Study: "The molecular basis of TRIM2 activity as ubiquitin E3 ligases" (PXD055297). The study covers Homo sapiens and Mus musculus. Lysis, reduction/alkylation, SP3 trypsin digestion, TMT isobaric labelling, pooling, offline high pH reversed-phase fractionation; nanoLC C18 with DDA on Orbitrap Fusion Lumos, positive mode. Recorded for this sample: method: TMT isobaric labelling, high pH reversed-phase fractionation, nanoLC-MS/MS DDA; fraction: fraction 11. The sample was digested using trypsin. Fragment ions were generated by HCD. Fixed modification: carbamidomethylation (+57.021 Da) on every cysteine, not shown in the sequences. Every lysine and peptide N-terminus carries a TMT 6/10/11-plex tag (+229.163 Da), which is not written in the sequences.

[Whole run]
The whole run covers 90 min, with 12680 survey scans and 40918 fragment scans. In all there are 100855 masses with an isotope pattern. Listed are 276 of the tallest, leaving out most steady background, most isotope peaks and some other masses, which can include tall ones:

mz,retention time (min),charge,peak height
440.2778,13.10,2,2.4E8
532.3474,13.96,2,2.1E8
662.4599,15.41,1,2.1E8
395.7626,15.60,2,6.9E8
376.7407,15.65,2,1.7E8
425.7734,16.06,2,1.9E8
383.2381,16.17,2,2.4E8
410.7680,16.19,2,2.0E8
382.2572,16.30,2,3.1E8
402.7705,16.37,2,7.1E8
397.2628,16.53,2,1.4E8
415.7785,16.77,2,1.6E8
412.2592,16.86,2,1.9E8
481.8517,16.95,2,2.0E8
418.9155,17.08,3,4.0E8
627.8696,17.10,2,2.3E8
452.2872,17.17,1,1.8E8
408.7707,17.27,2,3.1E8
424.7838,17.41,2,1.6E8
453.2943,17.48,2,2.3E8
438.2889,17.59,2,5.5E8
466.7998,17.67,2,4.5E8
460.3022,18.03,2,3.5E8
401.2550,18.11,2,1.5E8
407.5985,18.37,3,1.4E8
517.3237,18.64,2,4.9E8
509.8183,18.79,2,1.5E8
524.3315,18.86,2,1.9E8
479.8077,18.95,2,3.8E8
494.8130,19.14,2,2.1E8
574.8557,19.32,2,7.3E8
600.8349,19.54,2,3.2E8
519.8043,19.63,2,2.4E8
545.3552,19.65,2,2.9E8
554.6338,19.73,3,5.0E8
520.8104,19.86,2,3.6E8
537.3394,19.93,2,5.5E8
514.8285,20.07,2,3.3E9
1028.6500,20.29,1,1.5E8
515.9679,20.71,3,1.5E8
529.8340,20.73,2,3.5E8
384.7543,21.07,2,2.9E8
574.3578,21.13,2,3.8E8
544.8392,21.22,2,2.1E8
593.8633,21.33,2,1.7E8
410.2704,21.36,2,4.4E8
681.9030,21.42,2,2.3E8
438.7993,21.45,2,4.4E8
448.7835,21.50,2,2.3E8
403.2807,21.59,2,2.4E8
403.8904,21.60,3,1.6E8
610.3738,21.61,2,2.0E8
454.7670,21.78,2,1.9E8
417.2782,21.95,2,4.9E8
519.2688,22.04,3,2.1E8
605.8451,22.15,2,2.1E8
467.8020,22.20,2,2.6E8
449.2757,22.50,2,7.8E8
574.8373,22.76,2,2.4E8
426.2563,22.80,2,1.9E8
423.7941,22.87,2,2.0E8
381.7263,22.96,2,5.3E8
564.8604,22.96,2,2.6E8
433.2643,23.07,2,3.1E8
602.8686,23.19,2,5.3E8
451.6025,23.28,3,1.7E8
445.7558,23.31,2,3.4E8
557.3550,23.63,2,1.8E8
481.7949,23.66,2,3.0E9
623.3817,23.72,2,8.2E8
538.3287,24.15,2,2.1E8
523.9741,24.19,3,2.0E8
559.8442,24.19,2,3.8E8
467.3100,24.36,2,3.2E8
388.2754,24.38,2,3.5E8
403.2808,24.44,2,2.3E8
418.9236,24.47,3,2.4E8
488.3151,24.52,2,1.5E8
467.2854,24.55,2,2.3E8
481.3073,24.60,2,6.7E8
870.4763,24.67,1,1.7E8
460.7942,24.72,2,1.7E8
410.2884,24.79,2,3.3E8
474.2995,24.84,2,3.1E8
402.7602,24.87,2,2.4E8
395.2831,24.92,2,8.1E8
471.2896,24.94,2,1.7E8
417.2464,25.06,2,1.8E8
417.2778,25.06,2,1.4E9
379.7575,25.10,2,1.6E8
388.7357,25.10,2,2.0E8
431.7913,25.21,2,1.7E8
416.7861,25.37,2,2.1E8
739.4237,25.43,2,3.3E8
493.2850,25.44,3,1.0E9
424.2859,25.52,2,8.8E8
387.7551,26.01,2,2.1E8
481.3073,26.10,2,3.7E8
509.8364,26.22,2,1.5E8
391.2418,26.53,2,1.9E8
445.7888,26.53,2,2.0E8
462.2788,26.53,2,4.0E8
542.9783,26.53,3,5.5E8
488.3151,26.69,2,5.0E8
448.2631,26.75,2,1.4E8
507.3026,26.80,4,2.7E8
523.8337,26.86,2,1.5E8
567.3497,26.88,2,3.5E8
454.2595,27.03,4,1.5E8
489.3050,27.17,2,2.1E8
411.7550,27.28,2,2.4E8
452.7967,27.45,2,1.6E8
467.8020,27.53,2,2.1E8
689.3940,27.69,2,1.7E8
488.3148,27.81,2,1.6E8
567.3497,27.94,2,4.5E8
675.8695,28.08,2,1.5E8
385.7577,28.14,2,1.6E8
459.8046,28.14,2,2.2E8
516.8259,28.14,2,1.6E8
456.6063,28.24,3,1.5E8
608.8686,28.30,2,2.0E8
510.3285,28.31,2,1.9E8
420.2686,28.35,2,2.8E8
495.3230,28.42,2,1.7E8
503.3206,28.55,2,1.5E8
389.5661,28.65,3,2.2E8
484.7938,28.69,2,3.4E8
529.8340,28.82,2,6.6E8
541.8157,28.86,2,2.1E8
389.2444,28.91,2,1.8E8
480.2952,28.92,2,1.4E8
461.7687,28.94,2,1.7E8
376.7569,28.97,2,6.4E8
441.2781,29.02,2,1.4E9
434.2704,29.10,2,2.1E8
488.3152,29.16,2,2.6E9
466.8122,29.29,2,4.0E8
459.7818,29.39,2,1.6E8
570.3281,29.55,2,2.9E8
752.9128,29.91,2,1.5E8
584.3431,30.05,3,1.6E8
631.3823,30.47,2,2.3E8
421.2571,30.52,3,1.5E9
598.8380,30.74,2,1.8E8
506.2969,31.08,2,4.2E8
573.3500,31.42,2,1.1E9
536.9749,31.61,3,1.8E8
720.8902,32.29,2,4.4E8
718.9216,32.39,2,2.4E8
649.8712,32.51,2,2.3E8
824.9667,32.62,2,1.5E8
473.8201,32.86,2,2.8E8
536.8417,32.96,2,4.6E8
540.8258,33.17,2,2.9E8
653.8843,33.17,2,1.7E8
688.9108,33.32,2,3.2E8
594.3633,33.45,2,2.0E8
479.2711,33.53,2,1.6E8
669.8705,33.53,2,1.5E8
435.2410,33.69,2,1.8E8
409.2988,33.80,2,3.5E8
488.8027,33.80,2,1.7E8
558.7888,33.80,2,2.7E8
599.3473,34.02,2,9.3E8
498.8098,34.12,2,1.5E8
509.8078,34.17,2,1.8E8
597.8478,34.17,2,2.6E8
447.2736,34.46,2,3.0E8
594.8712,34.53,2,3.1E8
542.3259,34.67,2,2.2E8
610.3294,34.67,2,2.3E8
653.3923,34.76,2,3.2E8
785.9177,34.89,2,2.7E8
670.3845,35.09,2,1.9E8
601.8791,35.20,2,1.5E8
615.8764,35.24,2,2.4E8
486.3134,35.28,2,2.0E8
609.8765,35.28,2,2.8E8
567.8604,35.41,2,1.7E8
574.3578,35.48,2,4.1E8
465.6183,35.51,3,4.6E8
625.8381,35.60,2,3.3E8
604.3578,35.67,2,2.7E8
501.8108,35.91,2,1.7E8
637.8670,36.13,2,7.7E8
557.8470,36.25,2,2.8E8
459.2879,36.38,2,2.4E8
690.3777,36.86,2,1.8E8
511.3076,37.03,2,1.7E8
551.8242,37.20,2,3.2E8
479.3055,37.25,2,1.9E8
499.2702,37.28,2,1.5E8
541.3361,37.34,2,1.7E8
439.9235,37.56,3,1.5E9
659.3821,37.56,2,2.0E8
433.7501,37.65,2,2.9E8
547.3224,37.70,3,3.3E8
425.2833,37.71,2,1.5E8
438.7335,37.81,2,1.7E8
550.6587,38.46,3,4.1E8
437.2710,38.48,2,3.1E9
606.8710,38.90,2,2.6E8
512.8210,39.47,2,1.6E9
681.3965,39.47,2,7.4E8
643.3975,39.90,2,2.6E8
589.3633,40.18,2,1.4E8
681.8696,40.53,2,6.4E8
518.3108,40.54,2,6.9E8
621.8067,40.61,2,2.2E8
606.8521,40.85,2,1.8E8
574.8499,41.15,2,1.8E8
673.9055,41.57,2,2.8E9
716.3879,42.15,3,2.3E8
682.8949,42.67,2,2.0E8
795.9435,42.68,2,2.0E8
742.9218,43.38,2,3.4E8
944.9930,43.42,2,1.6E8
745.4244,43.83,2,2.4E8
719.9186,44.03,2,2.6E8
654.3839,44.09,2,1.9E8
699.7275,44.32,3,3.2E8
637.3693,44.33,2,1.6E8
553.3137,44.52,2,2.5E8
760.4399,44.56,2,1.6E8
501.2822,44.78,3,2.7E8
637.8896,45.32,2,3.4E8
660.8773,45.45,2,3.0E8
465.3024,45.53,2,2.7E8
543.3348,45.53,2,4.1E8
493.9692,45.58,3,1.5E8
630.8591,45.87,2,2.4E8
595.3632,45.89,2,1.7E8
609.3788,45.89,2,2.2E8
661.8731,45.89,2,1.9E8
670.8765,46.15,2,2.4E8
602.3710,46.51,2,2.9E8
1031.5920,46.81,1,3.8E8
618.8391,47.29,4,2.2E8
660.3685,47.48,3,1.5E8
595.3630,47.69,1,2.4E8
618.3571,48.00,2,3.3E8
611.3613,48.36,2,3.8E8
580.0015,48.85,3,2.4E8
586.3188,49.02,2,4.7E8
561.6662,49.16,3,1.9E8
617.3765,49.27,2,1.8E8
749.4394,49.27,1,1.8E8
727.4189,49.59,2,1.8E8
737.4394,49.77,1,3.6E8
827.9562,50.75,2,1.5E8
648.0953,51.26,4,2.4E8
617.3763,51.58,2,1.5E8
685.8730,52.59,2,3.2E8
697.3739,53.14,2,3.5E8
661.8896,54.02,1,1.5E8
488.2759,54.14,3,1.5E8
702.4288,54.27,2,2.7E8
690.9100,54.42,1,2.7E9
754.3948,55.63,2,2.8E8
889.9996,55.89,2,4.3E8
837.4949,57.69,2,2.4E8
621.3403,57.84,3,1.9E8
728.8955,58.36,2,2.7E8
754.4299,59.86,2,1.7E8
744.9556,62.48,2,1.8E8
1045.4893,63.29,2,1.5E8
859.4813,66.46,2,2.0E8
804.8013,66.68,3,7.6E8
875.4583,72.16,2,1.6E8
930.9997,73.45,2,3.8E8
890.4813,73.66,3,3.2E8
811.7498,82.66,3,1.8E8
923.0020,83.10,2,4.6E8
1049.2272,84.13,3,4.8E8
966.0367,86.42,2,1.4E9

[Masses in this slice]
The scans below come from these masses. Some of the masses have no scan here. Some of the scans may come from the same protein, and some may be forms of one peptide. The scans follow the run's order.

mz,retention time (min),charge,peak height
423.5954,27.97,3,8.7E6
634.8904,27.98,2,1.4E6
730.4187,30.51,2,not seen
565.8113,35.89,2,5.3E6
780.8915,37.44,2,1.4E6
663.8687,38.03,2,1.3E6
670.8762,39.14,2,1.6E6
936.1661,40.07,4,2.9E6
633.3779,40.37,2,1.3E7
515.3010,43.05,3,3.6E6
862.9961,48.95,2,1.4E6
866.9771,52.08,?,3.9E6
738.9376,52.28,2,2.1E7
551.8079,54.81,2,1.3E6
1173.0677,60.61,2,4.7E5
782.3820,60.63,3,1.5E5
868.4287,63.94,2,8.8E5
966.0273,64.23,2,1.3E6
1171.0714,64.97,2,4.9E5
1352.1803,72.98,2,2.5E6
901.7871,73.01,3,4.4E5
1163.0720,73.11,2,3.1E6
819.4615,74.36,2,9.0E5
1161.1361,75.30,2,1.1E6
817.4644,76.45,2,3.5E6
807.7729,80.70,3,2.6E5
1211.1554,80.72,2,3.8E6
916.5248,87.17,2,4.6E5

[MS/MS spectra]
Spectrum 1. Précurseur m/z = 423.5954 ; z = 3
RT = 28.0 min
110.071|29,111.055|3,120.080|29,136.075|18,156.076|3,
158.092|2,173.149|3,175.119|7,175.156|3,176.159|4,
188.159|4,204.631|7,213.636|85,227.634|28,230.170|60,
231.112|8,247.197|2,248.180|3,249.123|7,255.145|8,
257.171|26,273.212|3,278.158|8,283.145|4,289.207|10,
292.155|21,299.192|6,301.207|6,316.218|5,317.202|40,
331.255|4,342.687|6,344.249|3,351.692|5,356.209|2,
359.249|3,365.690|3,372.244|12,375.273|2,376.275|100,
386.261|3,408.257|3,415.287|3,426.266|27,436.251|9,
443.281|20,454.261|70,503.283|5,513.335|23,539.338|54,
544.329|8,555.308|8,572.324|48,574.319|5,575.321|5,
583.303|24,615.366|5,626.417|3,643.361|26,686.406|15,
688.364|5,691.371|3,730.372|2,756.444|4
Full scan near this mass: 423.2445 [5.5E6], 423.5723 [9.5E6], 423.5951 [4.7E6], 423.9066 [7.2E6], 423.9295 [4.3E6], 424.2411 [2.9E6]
Explained peaks: y1 +K (376.275), y2 +H (513.335), y2^2 (257.171), y3 +L (626.417), b1 +A (301.207), b2 +A (372.244), b3 +A (443.281), b4 +E (572.324), b5 +A (643.361), b6 +L (756.444), y1-NH3 (359.249), a1 (273.212), a2 (344.249), a3 (415.287), a4 (544.329), a5 (615.366), imm. H (110.071), whole tag (230.170)
ID: AAAEALHK (confidence 0.99)

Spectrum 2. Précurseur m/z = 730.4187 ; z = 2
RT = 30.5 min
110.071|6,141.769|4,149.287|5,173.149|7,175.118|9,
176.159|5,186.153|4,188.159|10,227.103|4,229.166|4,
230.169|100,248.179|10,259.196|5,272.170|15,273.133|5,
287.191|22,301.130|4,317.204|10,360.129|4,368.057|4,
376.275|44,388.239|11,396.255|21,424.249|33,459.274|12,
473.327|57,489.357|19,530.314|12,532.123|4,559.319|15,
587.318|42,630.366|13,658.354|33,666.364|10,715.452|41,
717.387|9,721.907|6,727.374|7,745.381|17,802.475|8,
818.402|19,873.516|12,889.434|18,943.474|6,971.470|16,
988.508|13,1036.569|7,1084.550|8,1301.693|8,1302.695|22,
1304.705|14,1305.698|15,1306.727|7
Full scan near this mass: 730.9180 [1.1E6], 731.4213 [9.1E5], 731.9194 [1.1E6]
Explained peaks: y1 +K (376.275), y2 +I (489.357), y4 +PE (715.452), y5 +S (802.475), y6 +A (873.516), y7 +Y (1036.569), b1 +G (287.191), b2 +H (424.249), b3 +Y (587.318), b4 +A (658.354), b5 +S (745.381), b7 +PE (971.470), b8 +I (1084.550), b5-H2O (727.374), a1 (259.196), a2 (396.255), a3 (559.319), a5 (717.387), a7 (943.474), parent-NH3^2 (721.907), internal PE (227.103), internal HY-CO (273.133), internal HY (301.130), imm. H (110.071), whole tag (230.169)
ID: GHYASPEIK (confidence 0.99)

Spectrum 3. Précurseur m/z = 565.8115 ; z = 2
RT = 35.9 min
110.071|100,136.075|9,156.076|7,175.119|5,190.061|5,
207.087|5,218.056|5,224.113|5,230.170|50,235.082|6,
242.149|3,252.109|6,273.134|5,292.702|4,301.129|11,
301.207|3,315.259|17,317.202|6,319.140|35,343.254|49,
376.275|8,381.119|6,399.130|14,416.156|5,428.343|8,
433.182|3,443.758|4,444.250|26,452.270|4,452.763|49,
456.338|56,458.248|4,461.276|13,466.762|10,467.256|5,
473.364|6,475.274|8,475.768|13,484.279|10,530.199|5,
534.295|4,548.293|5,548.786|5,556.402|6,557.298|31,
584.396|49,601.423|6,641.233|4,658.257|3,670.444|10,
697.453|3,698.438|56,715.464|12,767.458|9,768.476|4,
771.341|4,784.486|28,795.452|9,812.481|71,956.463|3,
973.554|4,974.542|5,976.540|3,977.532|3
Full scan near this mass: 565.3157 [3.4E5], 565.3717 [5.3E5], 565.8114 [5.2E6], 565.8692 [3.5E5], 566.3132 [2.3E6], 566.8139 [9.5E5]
Explained peaks: y2 +HY (319.140), y3 +N (433.182), b1 +L (343.254), b2 +I (456.338), b3 +Q (584.396), b4 +N (698.438), b5 +N (812.481), b6^2 +H (475.274), y2-H2O (301.129), y3-NH3 (416.156), y4-NH3 (530.199), y5-NH3 (658.257), y6-NH3 (771.341), b5-NH3 (795.452), b6-NH3^2 (466.762), a1 (315.259), a2 (428.343), a3 (556.402), a4 (670.444), a5 (784.486), parent-NH3^2 (557.298), internal NH-CO (224.113), internal IQ (242.149), internal NH (252.109), imm. H (110.071), imm. Y (136.075), whole tag (230.170)
ID: LIQNNHY (confidence 0.99)

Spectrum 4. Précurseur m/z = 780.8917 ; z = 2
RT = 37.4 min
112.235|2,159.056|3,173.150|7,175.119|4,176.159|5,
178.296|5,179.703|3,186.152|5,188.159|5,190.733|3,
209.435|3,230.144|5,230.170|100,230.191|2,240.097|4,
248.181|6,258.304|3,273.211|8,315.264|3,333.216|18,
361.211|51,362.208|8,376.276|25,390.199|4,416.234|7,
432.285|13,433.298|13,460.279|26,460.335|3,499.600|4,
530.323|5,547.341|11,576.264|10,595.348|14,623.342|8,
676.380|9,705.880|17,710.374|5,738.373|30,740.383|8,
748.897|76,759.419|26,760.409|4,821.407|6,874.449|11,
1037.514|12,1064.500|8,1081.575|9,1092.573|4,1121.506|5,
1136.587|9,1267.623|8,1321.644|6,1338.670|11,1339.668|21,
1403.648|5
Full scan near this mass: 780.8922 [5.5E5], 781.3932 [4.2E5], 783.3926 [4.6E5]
Explained peaks: y1 +K (376.276), y2 +G (433.298), y3 +N (547.341), y4 +E (676.380), b1 +M (361.211), b2 +V (460.279), b3 +Y (623.342), b4 +D (738.373), y5-CH4SO (759.419), y6-CH4SO (874.449), y7-CH4SO (1037.514), b5-CH4SO (821.407), b8-CH4SO (1121.506), a1 (333.216), a2 (432.285), a3 (595.348), a4 (710.374), parent-CH4SO^2 (748.897), whole tag (230.170)
ID: MVYDM(ox)ENGK (confidence 0.99)

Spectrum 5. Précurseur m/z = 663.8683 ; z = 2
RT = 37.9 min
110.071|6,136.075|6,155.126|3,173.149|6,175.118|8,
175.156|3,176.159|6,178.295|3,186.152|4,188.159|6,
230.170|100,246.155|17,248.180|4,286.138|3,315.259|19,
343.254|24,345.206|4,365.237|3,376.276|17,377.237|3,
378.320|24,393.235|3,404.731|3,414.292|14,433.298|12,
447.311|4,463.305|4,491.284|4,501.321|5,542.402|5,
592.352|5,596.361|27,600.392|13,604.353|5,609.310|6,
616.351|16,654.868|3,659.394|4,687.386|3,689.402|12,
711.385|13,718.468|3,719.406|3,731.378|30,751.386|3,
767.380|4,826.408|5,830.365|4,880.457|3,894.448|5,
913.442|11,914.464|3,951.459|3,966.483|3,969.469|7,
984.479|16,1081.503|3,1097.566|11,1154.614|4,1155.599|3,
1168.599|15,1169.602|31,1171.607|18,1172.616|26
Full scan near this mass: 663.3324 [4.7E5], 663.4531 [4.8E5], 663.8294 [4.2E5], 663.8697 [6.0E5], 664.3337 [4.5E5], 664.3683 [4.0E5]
Explained peaks: y1 +K (376.276), y2 +G (433.298), y3 +Y (596.361), y4 +D (711.385), y5 +D (826.408), y6 +S (913.442), y7 +A (984.479), b1 +L (343.254), b2 +A (414.292), b3 +S (501.321), b4 +D (616.351), b5 +D (731.378), b6 +Y (894.448), b7 +G (951.459), y7-H2O (966.483), a1 (315.259), parent-H2O^2 (654.868), imm. Y (136.075), whole tag (230.170)
ID: LASDDYGK (confidence 0.99)

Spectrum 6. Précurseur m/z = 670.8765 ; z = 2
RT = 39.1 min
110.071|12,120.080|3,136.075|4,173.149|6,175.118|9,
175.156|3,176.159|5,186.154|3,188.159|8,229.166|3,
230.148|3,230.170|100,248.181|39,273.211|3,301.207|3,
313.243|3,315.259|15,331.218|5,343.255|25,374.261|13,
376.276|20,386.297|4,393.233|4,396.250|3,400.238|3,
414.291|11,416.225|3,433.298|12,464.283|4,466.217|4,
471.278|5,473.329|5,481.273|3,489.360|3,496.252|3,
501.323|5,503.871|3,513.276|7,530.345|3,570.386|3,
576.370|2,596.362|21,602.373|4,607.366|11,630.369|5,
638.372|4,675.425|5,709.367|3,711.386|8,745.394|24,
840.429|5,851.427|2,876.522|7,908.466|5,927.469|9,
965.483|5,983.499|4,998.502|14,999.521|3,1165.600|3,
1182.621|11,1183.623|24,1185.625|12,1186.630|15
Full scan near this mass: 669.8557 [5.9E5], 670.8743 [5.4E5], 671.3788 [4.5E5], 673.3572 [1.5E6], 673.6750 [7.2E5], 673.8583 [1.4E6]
Explained peaks: y1 +K (376.276), y2 +G (433.298), y3 +Y (596.362), y4 +D (711.386), y5 +E (840.429), y6 +S (927.469), y7 +A (998.502), b1 +L (343.255), b2 +A (414.291), b3 +S (501.323), b4 +E (630.369), b5 +D (745.394), b6 +Y (908.466), b7 +G (965.483), a1 (315.259), a2 (386.297), a3 (473.329), a4 (602.373), imm. Y (136.075), whole tag (230.170)
ID: LASEDYGK (confidence 0.99)

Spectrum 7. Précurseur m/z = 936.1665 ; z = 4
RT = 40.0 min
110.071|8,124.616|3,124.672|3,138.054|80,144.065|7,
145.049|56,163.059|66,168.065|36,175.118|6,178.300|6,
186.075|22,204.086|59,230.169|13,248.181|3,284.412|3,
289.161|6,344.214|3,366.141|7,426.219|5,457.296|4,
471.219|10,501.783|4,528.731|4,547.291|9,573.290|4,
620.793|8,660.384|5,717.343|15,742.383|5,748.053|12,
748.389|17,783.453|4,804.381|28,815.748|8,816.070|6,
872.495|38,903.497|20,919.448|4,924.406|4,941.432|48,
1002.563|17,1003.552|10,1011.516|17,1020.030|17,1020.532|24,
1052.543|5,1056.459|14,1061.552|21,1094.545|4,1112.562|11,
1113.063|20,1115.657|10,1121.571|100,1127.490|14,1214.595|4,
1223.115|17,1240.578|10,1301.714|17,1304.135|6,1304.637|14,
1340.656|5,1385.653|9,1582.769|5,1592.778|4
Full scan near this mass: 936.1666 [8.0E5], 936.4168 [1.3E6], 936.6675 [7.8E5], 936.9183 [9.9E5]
Explained peaks: y1 +R (175.118), y2 +N (289.161), y3 +H (426.219), y4 +F (573.290), y6 +GS (717.343), y8 +HS (941.432), y8^2 (471.219), y9 +D (1056.459), y9^2 (528.731), y10 +A (1127.490), y11 +L (1240.578), y11^2 (620.793), y15 (1582.769), b1 +N (344.214), b2 +I (457.296), y8-NH3 (924.406), oxonium HexNAc fragment (138.054), oxonium HexNAc fragment (144.065), oxonium HexNAc-2H2O (168.065), oxonium HexNAc-H2O (186.075), oxonium HexNAc (204.086), oxonium HexHexNAc (366.141), Y1^3 (748.053), Y2^3 (815.748), Y0^2 (1020.030), Y1^2 (1121.571), Y2^2 (1223.115), Y3^2 (1304.135), imm. H (110.071), whole tag (230.169), Y1^3 M+1 (748.389), Y0^2 M+1 (1020.532), Y3^2 M+1 (1304.637)
ID: N(HexNAc2Hex8)ISGVVLADHSGSFHNR (confidence 0.90)

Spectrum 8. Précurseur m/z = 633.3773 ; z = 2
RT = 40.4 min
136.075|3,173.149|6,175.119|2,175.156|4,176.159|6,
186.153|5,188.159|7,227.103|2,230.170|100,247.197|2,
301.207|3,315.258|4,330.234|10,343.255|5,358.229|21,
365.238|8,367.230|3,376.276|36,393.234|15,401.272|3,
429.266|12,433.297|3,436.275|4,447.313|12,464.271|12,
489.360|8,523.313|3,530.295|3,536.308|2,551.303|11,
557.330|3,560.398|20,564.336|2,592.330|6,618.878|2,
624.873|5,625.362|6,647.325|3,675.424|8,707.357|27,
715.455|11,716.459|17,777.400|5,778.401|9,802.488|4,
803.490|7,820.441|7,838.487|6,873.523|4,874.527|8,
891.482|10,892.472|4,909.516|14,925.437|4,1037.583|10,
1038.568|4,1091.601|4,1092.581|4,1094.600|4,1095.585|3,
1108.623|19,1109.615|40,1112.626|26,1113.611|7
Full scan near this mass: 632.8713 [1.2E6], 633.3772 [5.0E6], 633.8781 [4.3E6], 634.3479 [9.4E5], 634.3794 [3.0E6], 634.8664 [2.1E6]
Relative to scan 2, this peptide measures about 194.08 Da lighter. The peaks in common include scan 2's y1, y2, y4, y5 and y6. Moved by the same mass: that scan's b3 to 393.234 (b1 here), b4 to 464.271 (b2 here), b5 to 551.303 (b3 here), b7 to 777.400 (b5 here).
Explained peaks: y1 +K (376.276), y2 +I (489.360), y4 +PE (715.455), y4^2 (358.229), y5 +S (802.488), y6 +A (873.523), b1 +Y (393.234), b2 +A (464.271), b3 +S (551.303), b5 +PE (777.400), a1 (365.238), a2 (436.275), a3 (523.313), imm. Y (136.075), whole tag (230.170)
ID: YASPEIK (confidence 0.95)

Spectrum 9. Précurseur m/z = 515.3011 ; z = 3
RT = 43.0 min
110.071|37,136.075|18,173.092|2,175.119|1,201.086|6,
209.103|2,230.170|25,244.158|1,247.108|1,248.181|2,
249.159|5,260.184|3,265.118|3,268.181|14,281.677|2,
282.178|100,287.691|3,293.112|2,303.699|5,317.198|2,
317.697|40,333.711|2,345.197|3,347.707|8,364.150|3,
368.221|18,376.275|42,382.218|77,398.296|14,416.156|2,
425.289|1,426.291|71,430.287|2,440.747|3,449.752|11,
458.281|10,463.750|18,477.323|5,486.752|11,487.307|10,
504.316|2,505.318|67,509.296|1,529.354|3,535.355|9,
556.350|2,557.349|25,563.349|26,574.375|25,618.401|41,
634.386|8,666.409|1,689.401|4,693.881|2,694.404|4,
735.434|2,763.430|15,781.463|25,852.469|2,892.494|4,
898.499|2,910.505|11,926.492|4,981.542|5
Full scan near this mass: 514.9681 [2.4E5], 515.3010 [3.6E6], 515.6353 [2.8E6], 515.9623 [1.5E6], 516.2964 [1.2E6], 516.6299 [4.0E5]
Explained peaks: y1 +K (376.275), y2 +E (505.318), y3 +L (618.401), y4 +Y (781.463), y5 +E (910.505), y6 +A (981.542), b2 +PV (426.291), b3 +H (563.349), b3^2 (282.178), b4 +A (634.386), b4^2 (317.697), b5 +E (763.430), b5^2 (382.218), b6 +Y (926.492), b6^2 (463.750), y2-H2O (487.307), y2-H2O^2 (244.158), y5-H2O (892.494), a2 (398.296), a3 (535.355), a5 (735.434), a6 (898.499), parent-H2O^3 (509.296), internal AE-CO (173.092), internal AE (201.086), internal HA (209.103), internal EY-CO (265.118), internal EY (293.112), internal AEY (364.150), imm. H (110.071), imm. Y (136.075), whole tag (230.170)
ID: PVHAEYLEK (confidence 0.99)

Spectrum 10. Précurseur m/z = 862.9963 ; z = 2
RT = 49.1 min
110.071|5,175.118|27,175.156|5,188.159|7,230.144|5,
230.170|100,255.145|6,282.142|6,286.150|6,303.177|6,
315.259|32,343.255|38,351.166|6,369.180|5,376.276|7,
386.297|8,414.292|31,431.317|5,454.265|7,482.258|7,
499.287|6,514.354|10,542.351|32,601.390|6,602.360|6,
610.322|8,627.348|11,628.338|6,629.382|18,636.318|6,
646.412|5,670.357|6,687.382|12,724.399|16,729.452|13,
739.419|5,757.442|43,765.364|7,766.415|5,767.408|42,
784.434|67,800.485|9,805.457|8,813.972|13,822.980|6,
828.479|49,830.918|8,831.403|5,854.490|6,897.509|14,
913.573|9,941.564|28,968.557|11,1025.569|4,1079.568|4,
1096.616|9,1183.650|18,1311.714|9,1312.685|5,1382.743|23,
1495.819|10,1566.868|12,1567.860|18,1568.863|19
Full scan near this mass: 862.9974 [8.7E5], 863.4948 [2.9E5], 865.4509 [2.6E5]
Explained peaks: y1 +R (175.118), y2 +Q (303.177), y6 (687.382), y7 +P (784.434), y8 +L (897.509), y9 +A (968.557), y10 +Q (1096.616), y11 +S (1183.650), y12 +Q (1311.714), y13 +A (1382.743), b1 +L (343.255), b2 +A (414.292), b3 +Q (542.351), b4 +S (629.382), b5 +Q (757.442), b6 +A (828.479), b7 +L (941.564), y2-NH3 (286.150), y6-NH3 (670.357), y7-H2O (766.415), y7-NH3 (767.408), a1 (315.259), a2 (386.297), a3 (514.354), a4 (601.390), a5 (729.452), a6 (800.485), a7 (913.573), parent-NH3^2 (854.490), internal PPSS (369.180), internal PPSSL (482.258), internal PPSSLQ (610.322), whole tag (230.170)
ID: LAQSQALPPSSLQR (confidence 0.99)

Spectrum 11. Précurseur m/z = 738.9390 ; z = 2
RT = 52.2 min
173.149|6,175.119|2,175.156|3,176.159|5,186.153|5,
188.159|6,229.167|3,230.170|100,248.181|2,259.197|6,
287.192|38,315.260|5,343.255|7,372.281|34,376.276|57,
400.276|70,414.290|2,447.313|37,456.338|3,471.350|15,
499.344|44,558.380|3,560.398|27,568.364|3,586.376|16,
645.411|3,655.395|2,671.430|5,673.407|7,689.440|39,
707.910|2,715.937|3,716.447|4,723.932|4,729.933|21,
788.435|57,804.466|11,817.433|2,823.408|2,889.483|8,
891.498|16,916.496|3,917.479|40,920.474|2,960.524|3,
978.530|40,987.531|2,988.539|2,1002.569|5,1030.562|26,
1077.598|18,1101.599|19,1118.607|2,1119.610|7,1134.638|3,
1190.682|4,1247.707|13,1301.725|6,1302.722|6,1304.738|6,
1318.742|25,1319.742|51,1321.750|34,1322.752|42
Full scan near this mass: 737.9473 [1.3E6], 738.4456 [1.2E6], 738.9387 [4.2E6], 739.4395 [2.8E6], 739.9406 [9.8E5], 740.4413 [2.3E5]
Explained peaks: y1 +K (376.276), y2 +A (447.313), y3 +L (560.398), y4 +E (689.440), y5 +D (804.466), y6 +S (891.498), y7 +S (978.530), y8 +V (1077.598), y9 +L (1190.682), b1 +G (287.192), b2 +L (400.276), b3 +V (499.344), b4 +S (586.376), b5 +S (673.407), b6 +D (788.435), b7 +E (917.479), b8 +L (1030.562), b9 +A (1101.599), y4-H2O (671.430), y7-H2O (960.524), b4-H2O (568.364), b5-H2O (655.395), a1 (259.197), a2 (372.281), a3 (471.350), a4 (558.380), a5 (645.411), a7 (889.483), a8 (1002.569), parent-H2O^2 (729.933), whole tag (230.170)
ID: GLVSSDELAK (confidence 0.99)

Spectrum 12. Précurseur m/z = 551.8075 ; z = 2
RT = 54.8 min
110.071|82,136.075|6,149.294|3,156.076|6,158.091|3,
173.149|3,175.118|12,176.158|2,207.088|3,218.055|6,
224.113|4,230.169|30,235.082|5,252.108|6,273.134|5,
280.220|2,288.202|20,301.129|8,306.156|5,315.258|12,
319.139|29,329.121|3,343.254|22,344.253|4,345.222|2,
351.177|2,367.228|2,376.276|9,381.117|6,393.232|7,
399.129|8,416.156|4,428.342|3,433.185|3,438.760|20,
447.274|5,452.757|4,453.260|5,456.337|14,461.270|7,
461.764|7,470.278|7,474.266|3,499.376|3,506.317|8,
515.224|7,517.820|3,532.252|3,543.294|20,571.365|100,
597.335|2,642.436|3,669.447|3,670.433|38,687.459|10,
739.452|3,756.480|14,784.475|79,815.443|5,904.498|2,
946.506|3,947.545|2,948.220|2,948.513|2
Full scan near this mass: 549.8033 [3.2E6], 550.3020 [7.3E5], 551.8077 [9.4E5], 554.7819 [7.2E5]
Explained peaks: y2 +HY (319.139), y3 +N (433.185), y4 +V (532.252), b1 +L (343.254), b2 +I (456.337), b3 +D (571.365), b4 +V (670.433), b5 +N (784.475), b6^2 +H (461.270), y2-H2O (301.129), y3-NH3 (416.156), y4-NH3 (515.224), b6-NH3 (904.498), b6-NH3^2 (452.757), a1 (315.258), a2 (428.342), a4 (642.436), a5 (756.480), parent-NH3^2 (543.294), internal NH-CO (224.113), internal NH (252.108), internal VNH (351.177), imm. H (110.071), imm. Y (136.075), whole tag (230.169)
ID: LIDVNHY (confidence 0.99)

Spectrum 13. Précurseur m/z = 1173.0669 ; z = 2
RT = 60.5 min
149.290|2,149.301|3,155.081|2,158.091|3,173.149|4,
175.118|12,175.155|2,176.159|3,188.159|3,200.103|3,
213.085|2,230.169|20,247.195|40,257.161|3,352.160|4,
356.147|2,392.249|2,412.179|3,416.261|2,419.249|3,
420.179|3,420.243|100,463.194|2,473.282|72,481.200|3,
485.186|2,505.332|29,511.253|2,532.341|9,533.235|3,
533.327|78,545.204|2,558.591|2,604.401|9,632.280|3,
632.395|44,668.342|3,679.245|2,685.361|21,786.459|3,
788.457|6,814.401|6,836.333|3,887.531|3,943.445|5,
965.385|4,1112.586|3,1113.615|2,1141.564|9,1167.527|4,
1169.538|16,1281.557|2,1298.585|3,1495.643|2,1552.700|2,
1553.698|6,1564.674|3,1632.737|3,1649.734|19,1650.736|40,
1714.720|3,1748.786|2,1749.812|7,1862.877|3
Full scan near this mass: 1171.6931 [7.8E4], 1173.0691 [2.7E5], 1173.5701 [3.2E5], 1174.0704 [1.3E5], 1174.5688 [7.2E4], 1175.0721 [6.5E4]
Explained peaks: y1 +R (175.118), y4 +AAV (416.261), y5 +G (473.282), y7 +PD (685.361), y8 +E (814.401), y9 +E (943.445), y11 +PE (1169.538), y12 +E (1298.585), b1 +W(kyn) (420.243), b2 +I (533.327), b3 +V (632.395), y1-NH3 (158.091), y2-NH3 (257.161), y12-NH3 (1281.557), y17-CH4SO (1649.734), b9-CH4SO (1112.586), a1 (392.249), a2 (505.332), a3 (604.401), internal PG (155.081), internal GAA (200.103), internal PD (213.085), internal EPE (356.147), internal PDGAA (412.179), internal EPEE (485.186), internal PDGAAV (511.253), internal PGGGM(ox)E (545.204), whole tag (230.169)
ID: W(kyn)IVPGGGM(ox)EPEEEPDGAAVR (confidence 0.85)

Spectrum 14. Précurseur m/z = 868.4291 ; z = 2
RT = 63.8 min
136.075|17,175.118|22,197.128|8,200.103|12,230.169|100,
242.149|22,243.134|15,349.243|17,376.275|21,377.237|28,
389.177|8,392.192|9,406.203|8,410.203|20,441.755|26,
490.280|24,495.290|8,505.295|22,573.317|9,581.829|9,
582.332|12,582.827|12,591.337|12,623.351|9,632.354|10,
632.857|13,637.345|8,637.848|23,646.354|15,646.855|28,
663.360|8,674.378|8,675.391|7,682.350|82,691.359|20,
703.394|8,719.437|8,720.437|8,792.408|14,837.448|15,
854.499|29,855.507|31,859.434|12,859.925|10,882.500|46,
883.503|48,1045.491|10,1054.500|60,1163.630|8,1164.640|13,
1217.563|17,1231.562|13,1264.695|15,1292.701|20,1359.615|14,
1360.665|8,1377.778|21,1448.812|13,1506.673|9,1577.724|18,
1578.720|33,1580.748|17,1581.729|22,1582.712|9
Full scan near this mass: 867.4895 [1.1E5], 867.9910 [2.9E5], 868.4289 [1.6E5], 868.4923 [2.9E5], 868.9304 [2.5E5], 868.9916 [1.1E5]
Explained peaks: y1 +R (175.118), y4 +GSS (406.203), y6 +YI (682.350), y9 +TFD (1045.491), y11 +GE (1231.562), y12 +Q (1359.615), b1 +F (377.237), b2 +Q (505.295), b4 +GE (691.359), b5 +T (792.408), b7 +FD (1054.500), b8 +Y (1217.563), y4-NH3 (389.177), a1 (349.243), a4 (663.360), imm. Y (136.075), whole tag (230.169)
ID: FQGETFDYIGSSR (confidence 0.99)

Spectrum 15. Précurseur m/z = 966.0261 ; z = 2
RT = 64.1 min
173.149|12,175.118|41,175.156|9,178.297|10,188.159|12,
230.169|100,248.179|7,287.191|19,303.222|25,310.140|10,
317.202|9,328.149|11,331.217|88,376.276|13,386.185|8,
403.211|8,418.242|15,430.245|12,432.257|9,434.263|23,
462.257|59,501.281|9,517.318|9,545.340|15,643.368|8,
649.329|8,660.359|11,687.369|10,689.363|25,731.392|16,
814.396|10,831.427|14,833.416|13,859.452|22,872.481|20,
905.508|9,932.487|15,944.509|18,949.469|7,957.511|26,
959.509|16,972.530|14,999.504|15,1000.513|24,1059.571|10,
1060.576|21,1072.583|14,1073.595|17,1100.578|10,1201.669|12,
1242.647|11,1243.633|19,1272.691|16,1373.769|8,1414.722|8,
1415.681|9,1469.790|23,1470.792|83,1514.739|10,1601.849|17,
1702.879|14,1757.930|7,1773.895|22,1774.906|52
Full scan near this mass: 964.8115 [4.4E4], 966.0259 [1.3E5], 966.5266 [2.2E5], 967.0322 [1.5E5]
Explained peaks: y1 +R (175.118), y4 +SAV (432.257), y5 +I (545.340), y8 +PTE (872.481), y9 +S (959.509), y10 +L (1072.583), y14 (1469.790), b1 +T (331.217), b2 +M (462.257), b4 +PT (660.359), b5 +A (731.392), b6 +Q (859.452), b7 +L (972.530), b8 +S (1059.571), a1 (303.222), a2 (434.263), parent-NH3^2 (957.511), internal PTE-H2O (310.140), internal PTE (328.149), whole tag (230.169), y10 M+1 (1073.595)
ID: TMPTAQLSPTEISAVR (confidence 0.99)

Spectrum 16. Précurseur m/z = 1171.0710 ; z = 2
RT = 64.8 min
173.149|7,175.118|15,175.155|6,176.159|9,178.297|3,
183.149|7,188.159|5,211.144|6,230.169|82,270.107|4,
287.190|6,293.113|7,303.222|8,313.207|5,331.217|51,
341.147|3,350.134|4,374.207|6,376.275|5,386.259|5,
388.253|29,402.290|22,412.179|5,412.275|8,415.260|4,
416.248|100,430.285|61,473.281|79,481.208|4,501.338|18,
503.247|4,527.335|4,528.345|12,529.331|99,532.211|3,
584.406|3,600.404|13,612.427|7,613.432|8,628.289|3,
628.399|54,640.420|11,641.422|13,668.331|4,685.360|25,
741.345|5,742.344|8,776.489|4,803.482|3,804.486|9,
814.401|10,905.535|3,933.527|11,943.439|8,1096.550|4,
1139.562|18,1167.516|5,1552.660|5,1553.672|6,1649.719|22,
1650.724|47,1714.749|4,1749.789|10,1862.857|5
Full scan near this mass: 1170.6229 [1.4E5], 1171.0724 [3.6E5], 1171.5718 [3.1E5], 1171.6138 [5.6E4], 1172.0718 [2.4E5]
Against scan 13, this peptide measures about 3.99 Da lighter. The peaks in common include that scan's y1, y5, y7, y8 and y9. Shifted by that mass: scan 13's b1 to 416.248, b2 to 529.331, b3 to 628.399.
Explained peaks: y1 +R (175.118), y5 (473.281), y7 +PD (685.360), y8 +E (814.401), y9 +E (943.439), b1 +W (416.248), b2 +I (529.331), b3 +V (628.399), y7-NH3 (668.331), a1 (388.253), a2 (501.338), a3 (600.404), internal PDG (270.107), internal PDGA (341.147), internal PDGAA (412.179), whole tag (230.169)
ID: WIVPGGGM(ox)EPEEEPDGAAVR (confidence 0.90)

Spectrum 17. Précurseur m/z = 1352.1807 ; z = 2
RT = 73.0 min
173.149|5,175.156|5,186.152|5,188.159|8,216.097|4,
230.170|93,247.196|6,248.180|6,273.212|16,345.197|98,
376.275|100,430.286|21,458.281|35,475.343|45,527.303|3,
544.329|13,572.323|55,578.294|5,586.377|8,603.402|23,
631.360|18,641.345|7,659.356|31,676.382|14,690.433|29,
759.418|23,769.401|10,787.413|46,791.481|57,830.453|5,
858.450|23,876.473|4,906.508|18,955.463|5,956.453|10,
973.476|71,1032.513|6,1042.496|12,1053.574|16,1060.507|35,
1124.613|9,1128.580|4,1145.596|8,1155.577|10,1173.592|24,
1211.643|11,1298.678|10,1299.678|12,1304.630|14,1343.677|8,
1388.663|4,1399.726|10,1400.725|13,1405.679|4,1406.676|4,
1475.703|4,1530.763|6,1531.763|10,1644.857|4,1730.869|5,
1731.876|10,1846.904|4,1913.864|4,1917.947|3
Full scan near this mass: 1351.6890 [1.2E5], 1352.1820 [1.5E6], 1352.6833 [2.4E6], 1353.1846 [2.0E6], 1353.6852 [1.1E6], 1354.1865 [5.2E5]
Explained peaks: y1 +K (376.275), y2 +V (475.343), y3 +Q (603.402), y4 +S (690.433), y5 +T (791.481), y6 +D (906.508), y7 +F (1053.574), y8 +A (1124.613), y9 +S (1211.643), y10 +S (1298.678), y11 +T (1399.726), y12 +M (1530.763), y14 +SL (1730.869), b1 +D (345.197), b2 +L (458.281), b3 +N (572.323), b4 +S (659.356), b5 +Q (787.413), b6 +A (858.450), b7 +D (973.476), b8 +S (1060.507), b9 +L (1173.592), b10 +M (1304.630), b11 +T (1405.679), y3-NH3 (586.377), b4-H2O (641.345), b5-H2O (769.401), b7-H2O (955.463), b7-NH3 (956.453), b8-H2O (1042.496), b9-H2O (1155.577), b11-NH3 (1388.663), a2 (430.286), a3 (544.329), a4 (631.360), a5 (759.418), a6 (830.453), a8 (1032.513), a9 (1145.596), internal SQ (216.097), whole tag (230.170), y10 M+1 (1299.678), y11 M+1 (1400.725), b11 M+1 (1406.676), y12 M+1 (1531.763), y14 M+1 (1731.876)
ID: DLNSQADSLMTSSAFDTSQVK (confidence 0.99)

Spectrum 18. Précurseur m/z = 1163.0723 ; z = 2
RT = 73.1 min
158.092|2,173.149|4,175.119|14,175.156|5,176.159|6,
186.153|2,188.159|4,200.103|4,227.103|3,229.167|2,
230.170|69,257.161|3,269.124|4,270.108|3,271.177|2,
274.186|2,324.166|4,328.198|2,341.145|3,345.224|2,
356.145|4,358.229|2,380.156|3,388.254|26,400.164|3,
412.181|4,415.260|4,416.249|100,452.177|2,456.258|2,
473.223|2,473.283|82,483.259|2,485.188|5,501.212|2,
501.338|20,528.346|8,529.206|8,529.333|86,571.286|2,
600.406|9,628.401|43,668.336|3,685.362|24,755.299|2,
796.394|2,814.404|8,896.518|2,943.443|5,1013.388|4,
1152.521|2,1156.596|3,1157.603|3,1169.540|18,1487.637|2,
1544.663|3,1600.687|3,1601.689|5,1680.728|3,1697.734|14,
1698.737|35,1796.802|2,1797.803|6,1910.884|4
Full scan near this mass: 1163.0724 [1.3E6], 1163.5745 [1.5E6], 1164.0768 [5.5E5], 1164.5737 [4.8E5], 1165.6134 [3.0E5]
Against scan 16, the neutral mass is about 16.00 Da lighter. Shared peaks include that scan's b1, b2, b3, y1, y5, y7, y8 and y9.
Explained peaks: y1 +R (175.119), y2 +V (274.186), y3 +A (345.224), y5 +GA (473.283), y7 +PD (685.362), y8 +E (814.404), y9 +E (943.443), y11 +PE (1169.540), y16 (1600.687), y17 +P (1697.734), y18 +V (1796.802), b1 +W (416.249), b2 +I (529.333), b3 +V (628.401), b7 (896.518), b9 +ME (1156.596), y1-NH3 (158.092), y2-NH3 (257.161), y3-NH3 (328.198), y5-NH3 (456.258), y6-NH3 (571.286), y7-NH3 (668.336), y8-H2O (796.394), y11-NH3 (1152.521), y17-NH3 (1680.728), a1 (388.254), a2 (501.338), a3 (600.406), internal GAA (200.103), internal EP (227.103), internal PGGG (269.124), internal PDG (270.108), internal PDGA (341.145), internal EPE (356.145), internal PGGGM (400.164), internal PDGAA (412.181), internal EPEE (485.188), internal PGGGME (529.206), whole tag (230.170), b9 M+1 (1157.603), y16 M+1 (1601.689)
ID: WIVPGGGMEPEEEPDGAAVR (confidence 0.99)

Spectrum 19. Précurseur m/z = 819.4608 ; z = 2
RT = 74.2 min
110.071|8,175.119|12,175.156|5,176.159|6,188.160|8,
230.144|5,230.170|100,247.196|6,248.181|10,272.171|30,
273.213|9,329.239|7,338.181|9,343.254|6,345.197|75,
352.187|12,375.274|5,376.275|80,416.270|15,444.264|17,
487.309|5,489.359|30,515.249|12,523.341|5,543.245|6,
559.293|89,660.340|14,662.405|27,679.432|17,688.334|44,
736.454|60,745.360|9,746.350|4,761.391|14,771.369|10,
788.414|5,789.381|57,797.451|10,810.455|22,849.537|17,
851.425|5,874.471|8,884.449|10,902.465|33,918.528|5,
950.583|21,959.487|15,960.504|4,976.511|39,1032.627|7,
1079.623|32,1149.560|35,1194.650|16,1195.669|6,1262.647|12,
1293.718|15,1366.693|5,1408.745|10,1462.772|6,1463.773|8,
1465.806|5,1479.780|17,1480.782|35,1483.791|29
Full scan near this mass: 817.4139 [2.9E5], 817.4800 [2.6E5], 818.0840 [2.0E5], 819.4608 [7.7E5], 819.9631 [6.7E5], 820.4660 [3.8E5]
Explained peaks: y1 +K (376.275), y2 +I (489.359), y3 +W(kyn) (679.432), y4 +G (736.454), y5 +I (849.537), y6 +T (950.583), y7 +E (1079.623), y8 +D (1194.650), y9 +V (1293.718), b1 +D (345.197), b2 +V (444.264), b3 +D (559.293), b4 +E (688.334), b5 +T (789.381), b6 +I (902.465), b7 +G (959.487), b8 +W(kyn) (1149.560), b9 +I (1262.647), y3-NH3 (662.405), b5-H2O (771.369), b6-H2O (884.449), a2 (416.270), a4 (660.340), a5 (761.391), a6 (874.471), parent-H2O^2 (810.455), whole tag (230.170)
ID: DVDETIGW(kyn)IK (confidence 0.90)

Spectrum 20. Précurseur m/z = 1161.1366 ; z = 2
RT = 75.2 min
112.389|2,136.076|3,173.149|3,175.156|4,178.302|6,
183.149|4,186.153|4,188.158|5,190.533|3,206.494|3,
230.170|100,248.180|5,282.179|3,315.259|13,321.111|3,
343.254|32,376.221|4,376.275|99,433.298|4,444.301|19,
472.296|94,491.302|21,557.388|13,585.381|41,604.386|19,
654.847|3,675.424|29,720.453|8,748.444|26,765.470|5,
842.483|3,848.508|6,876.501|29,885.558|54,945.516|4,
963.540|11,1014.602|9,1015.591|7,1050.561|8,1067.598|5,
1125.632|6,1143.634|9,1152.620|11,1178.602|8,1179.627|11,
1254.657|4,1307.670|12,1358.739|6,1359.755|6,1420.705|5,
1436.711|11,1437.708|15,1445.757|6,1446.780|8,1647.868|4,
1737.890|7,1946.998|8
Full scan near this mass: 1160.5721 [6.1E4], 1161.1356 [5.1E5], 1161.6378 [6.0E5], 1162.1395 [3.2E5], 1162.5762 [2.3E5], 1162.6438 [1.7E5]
Explained peaks: y1 +K (376.275), y2 +D (491.302), y3 +L (604.386), y4 +A (675.424), y6 +PI (885.558), y7 +E (1014.602), y8 +E (1143.634), y10 +SQ (1358.739), y11 +S (1445.757), b1 +L (343.254), b2 +E (472.296), b3 +I (585.381), b4 +Y (748.444), b5 +Q (876.501), b6 +S (963.540), b7 +S (1050.561), b9 +QE (1307.670), b10 +E (1436.711), y8-H2O (1125.632), b6-H2O (945.516), a1 (315.259), a2 (444.301), a3 (557.388), a4 (720.453), a5 (848.508), parent-NH3^2 (1152.620), internal PIA (282.179), imm. Y (136.076), whole tag (230.170), b10 M+1 (1437.708)
ID: LEIYQSSQEEPIALDK (confidence 0.99)

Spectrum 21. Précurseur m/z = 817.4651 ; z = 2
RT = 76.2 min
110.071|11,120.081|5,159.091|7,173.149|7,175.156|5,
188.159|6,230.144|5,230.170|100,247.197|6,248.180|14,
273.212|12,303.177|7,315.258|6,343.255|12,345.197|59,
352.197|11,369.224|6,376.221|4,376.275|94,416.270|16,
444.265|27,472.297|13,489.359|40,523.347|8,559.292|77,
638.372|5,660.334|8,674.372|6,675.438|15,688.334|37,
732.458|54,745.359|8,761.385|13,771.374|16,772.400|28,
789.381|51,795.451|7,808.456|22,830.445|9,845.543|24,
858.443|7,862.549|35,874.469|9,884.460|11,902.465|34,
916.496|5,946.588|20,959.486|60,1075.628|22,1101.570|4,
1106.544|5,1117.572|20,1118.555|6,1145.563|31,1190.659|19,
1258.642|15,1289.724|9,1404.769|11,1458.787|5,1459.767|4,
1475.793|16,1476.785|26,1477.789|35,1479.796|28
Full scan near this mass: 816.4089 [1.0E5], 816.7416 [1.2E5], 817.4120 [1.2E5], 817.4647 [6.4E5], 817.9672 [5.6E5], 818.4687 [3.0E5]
Compared with scan 19, the neutral mass is about 3.99 Da lighter. Recurring here: scan 19's b2, b3, b4, b5, b6, b7, y1 and y2. Moved by the same mass: that scan's b8 to 1145.563, b9 to 1258.642, y3 to 675.438, y4 to 732.458, y5 to 845.543.
Explained peaks: y1 +K (376.275), y2 +I (489.359), y3 +W (675.438), y4 +G (732.458), y5 +I (845.543), y6 +T (946.588), y7 +E (1075.628), y8 +D (1190.659), y9 +V (1289.724), b1 +D (345.197), b2 +V (444.265), b3 +D (559.292), b4 +E (688.334), b5 +T (789.381), b6 +I (902.465), b7 +G (959.486), b8 +W (1145.563), b9 +I (1258.642), b5-H2O (771.374), b6-H2O (884.460), a2 (416.270), a4 (660.334), a5 (761.385), a6 (874.469), a8 (1117.572), parent-H2O^2 (808.456), imm. W (159.091), whole tag (230.170)
ID: DVDETIGWIK (confidence 0.99)

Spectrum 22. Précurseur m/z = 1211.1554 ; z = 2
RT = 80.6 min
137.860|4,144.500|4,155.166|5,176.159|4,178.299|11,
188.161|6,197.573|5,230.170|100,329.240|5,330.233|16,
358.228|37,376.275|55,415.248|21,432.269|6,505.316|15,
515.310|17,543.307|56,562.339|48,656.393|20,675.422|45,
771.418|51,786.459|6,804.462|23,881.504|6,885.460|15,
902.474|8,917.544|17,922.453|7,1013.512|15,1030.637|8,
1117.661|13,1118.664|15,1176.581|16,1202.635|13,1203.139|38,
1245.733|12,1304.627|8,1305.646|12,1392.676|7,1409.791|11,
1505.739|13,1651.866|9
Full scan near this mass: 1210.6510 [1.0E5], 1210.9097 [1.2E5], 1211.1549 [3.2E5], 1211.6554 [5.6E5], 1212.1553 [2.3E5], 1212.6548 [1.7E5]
Explained peaks: y1 +K (376.275), y2 +E (505.316), y3 +G (562.339), y4 +L (675.422), y5 +E (804.462), y6 +L (917.544), y7 +L (1030.637), y8 +S (1117.661), y9 +Q (1245.733), b1 +Q (358.228), b2 +G (415.248), b3 +Q (543.307), b4 +I (656.393), b5 +D (771.418), b6 +N (885.460), b7 +Q (1013.512), b8 +Y (1176.581), b9 +Q (1304.627), y5-H2O (786.459), a1 (330.233), a3 (515.310), parent-NH3^2 (1202.635), whole tag (230.170), y8 M+1 (1118.664)
ID: QGQIDNQYQSLLELGEK (confidence 0.99)

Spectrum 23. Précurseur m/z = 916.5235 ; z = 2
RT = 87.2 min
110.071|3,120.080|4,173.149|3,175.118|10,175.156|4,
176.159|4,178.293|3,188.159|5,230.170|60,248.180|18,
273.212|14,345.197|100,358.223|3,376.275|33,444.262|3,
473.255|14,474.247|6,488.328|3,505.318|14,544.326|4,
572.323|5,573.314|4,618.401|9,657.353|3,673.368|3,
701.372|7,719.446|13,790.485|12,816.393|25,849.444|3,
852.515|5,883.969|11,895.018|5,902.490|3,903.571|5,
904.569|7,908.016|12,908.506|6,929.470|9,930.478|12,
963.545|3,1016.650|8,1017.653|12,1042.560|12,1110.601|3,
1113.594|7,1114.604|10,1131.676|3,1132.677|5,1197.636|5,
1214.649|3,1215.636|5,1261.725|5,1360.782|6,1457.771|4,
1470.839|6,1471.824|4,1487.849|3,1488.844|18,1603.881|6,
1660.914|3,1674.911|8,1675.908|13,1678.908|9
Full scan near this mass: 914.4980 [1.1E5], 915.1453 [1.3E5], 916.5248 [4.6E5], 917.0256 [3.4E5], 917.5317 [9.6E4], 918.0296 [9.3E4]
Explained peaks: y1 +K (376.275), y2 +E (505.318), y3 +L (618.401), y4 +T (719.446), y5 +A (790.485), y6 +L (903.571), y7 +L (1016.650), y8 +D (1131.676), y11 +QVE (1487.849), b1 +N(deam) (345.197), b2 +Q (473.255), b3 +V (572.323), b4 +E (701.372), b5 +D (816.393), b6 +L (929.470), b7 +L (1042.560), b8 +A (1113.594), b9 +T (1214.649), a3 (544.326), a4 (673.368), parent-NH3^2 (908.016), whole tag (230.170)
ID: N(deam)QVEDLLATLEK (confidence 0.99)

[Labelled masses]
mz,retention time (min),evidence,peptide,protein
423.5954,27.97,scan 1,AAAEALHK,Ncstn
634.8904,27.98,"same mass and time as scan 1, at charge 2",AAAEALHK,Ncstn
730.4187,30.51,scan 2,GHYASPEIK,Sptan1
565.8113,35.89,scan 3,LIQNNHY,Sptan1
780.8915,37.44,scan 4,MVYDM(ox)ENGK,Ncstn
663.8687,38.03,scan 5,LASDDYGK,Sptan1
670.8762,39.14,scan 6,LASEDYGK,Sptan1
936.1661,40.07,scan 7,N(HexNAc2Hex8)ISGVVLADHSGSFHNR,Ncstn
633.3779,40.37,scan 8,YASPEIK,Sptan1
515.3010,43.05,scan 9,PVHAEYLEK,Nudt10 (or a close relative)
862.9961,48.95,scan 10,LAQSQALPPSSLQR,Ncstn
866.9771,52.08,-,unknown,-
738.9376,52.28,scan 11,GLVSSDELAK,Sptan1
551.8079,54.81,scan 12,LIDVNHY,Sptan1
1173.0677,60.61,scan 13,W(kyn)IVPGGGM(ox)EPEEEPDGAAVR,Nudt10
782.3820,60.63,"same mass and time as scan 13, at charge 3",W(kyn)IVPGGGM(ox)EPEEEPDGAAVR,Nudt10
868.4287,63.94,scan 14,FQGETFDYIGSSR,Ncstn
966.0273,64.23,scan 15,TMPTAQLSPTEISAVR,Nol4l
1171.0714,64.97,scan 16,WIVPGGGM(ox)EPEEEPDGAAVR,Nudt10
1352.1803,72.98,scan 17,DLNSQADSLMTSSAFDTSQVK,Sptan1
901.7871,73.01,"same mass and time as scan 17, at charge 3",DLNSQADSLMTSSAFDTSQVK,Sptan1
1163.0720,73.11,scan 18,WIVPGGGMEPEEEPDGAAVR,Nudt10
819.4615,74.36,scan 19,DVDETIGW(kyn)IK,Sptan1
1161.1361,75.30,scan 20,LEIYQSSQEEPIALDK,Nol4l
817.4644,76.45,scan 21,DVDETIGWIK,Sptan1
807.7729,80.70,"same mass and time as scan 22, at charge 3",QGQIDNQYQSLLELGEK,a variant or close relative of Sptan1
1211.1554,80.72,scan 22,QGQIDNQYQSLLELGEK,a variant or close relative of Sptan1
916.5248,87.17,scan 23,N(deam)QVEDLLATLEK,Ncstn

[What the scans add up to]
- Scans 1, 4, 7, 10, 14 and 23: 6 peptides of Nicastrin (Ncstn, P57716). These scans cover residues 306-313, 329-350, 391-402, 415-428 and 434-450 of its 708 residues.
- Scans 2, 3, 5, 6, 8, 11, 12, 17, 19, 21 and 22: 10 peptides of Spectrin alpha chain, non-erythrocytic 1 (Sptan1, P16546) or of its close relatives.
- Scans 9, 13, 16 and 18: 2 peptides of Diphosphoinositol polyphosphate phosphohydrolase 3-alpha (Nudt10, P0C027). These scans cover residues 45-64 and 134-142 of its 164 residues. 1 of the peptides could also come from a close relative.
- Scans 15 and 20: 2 peptides of Nucleolar protein 4-like (Nol4l, Q6DIB4). These scans cover residues 348-363 and 451-466 of its 494 residues.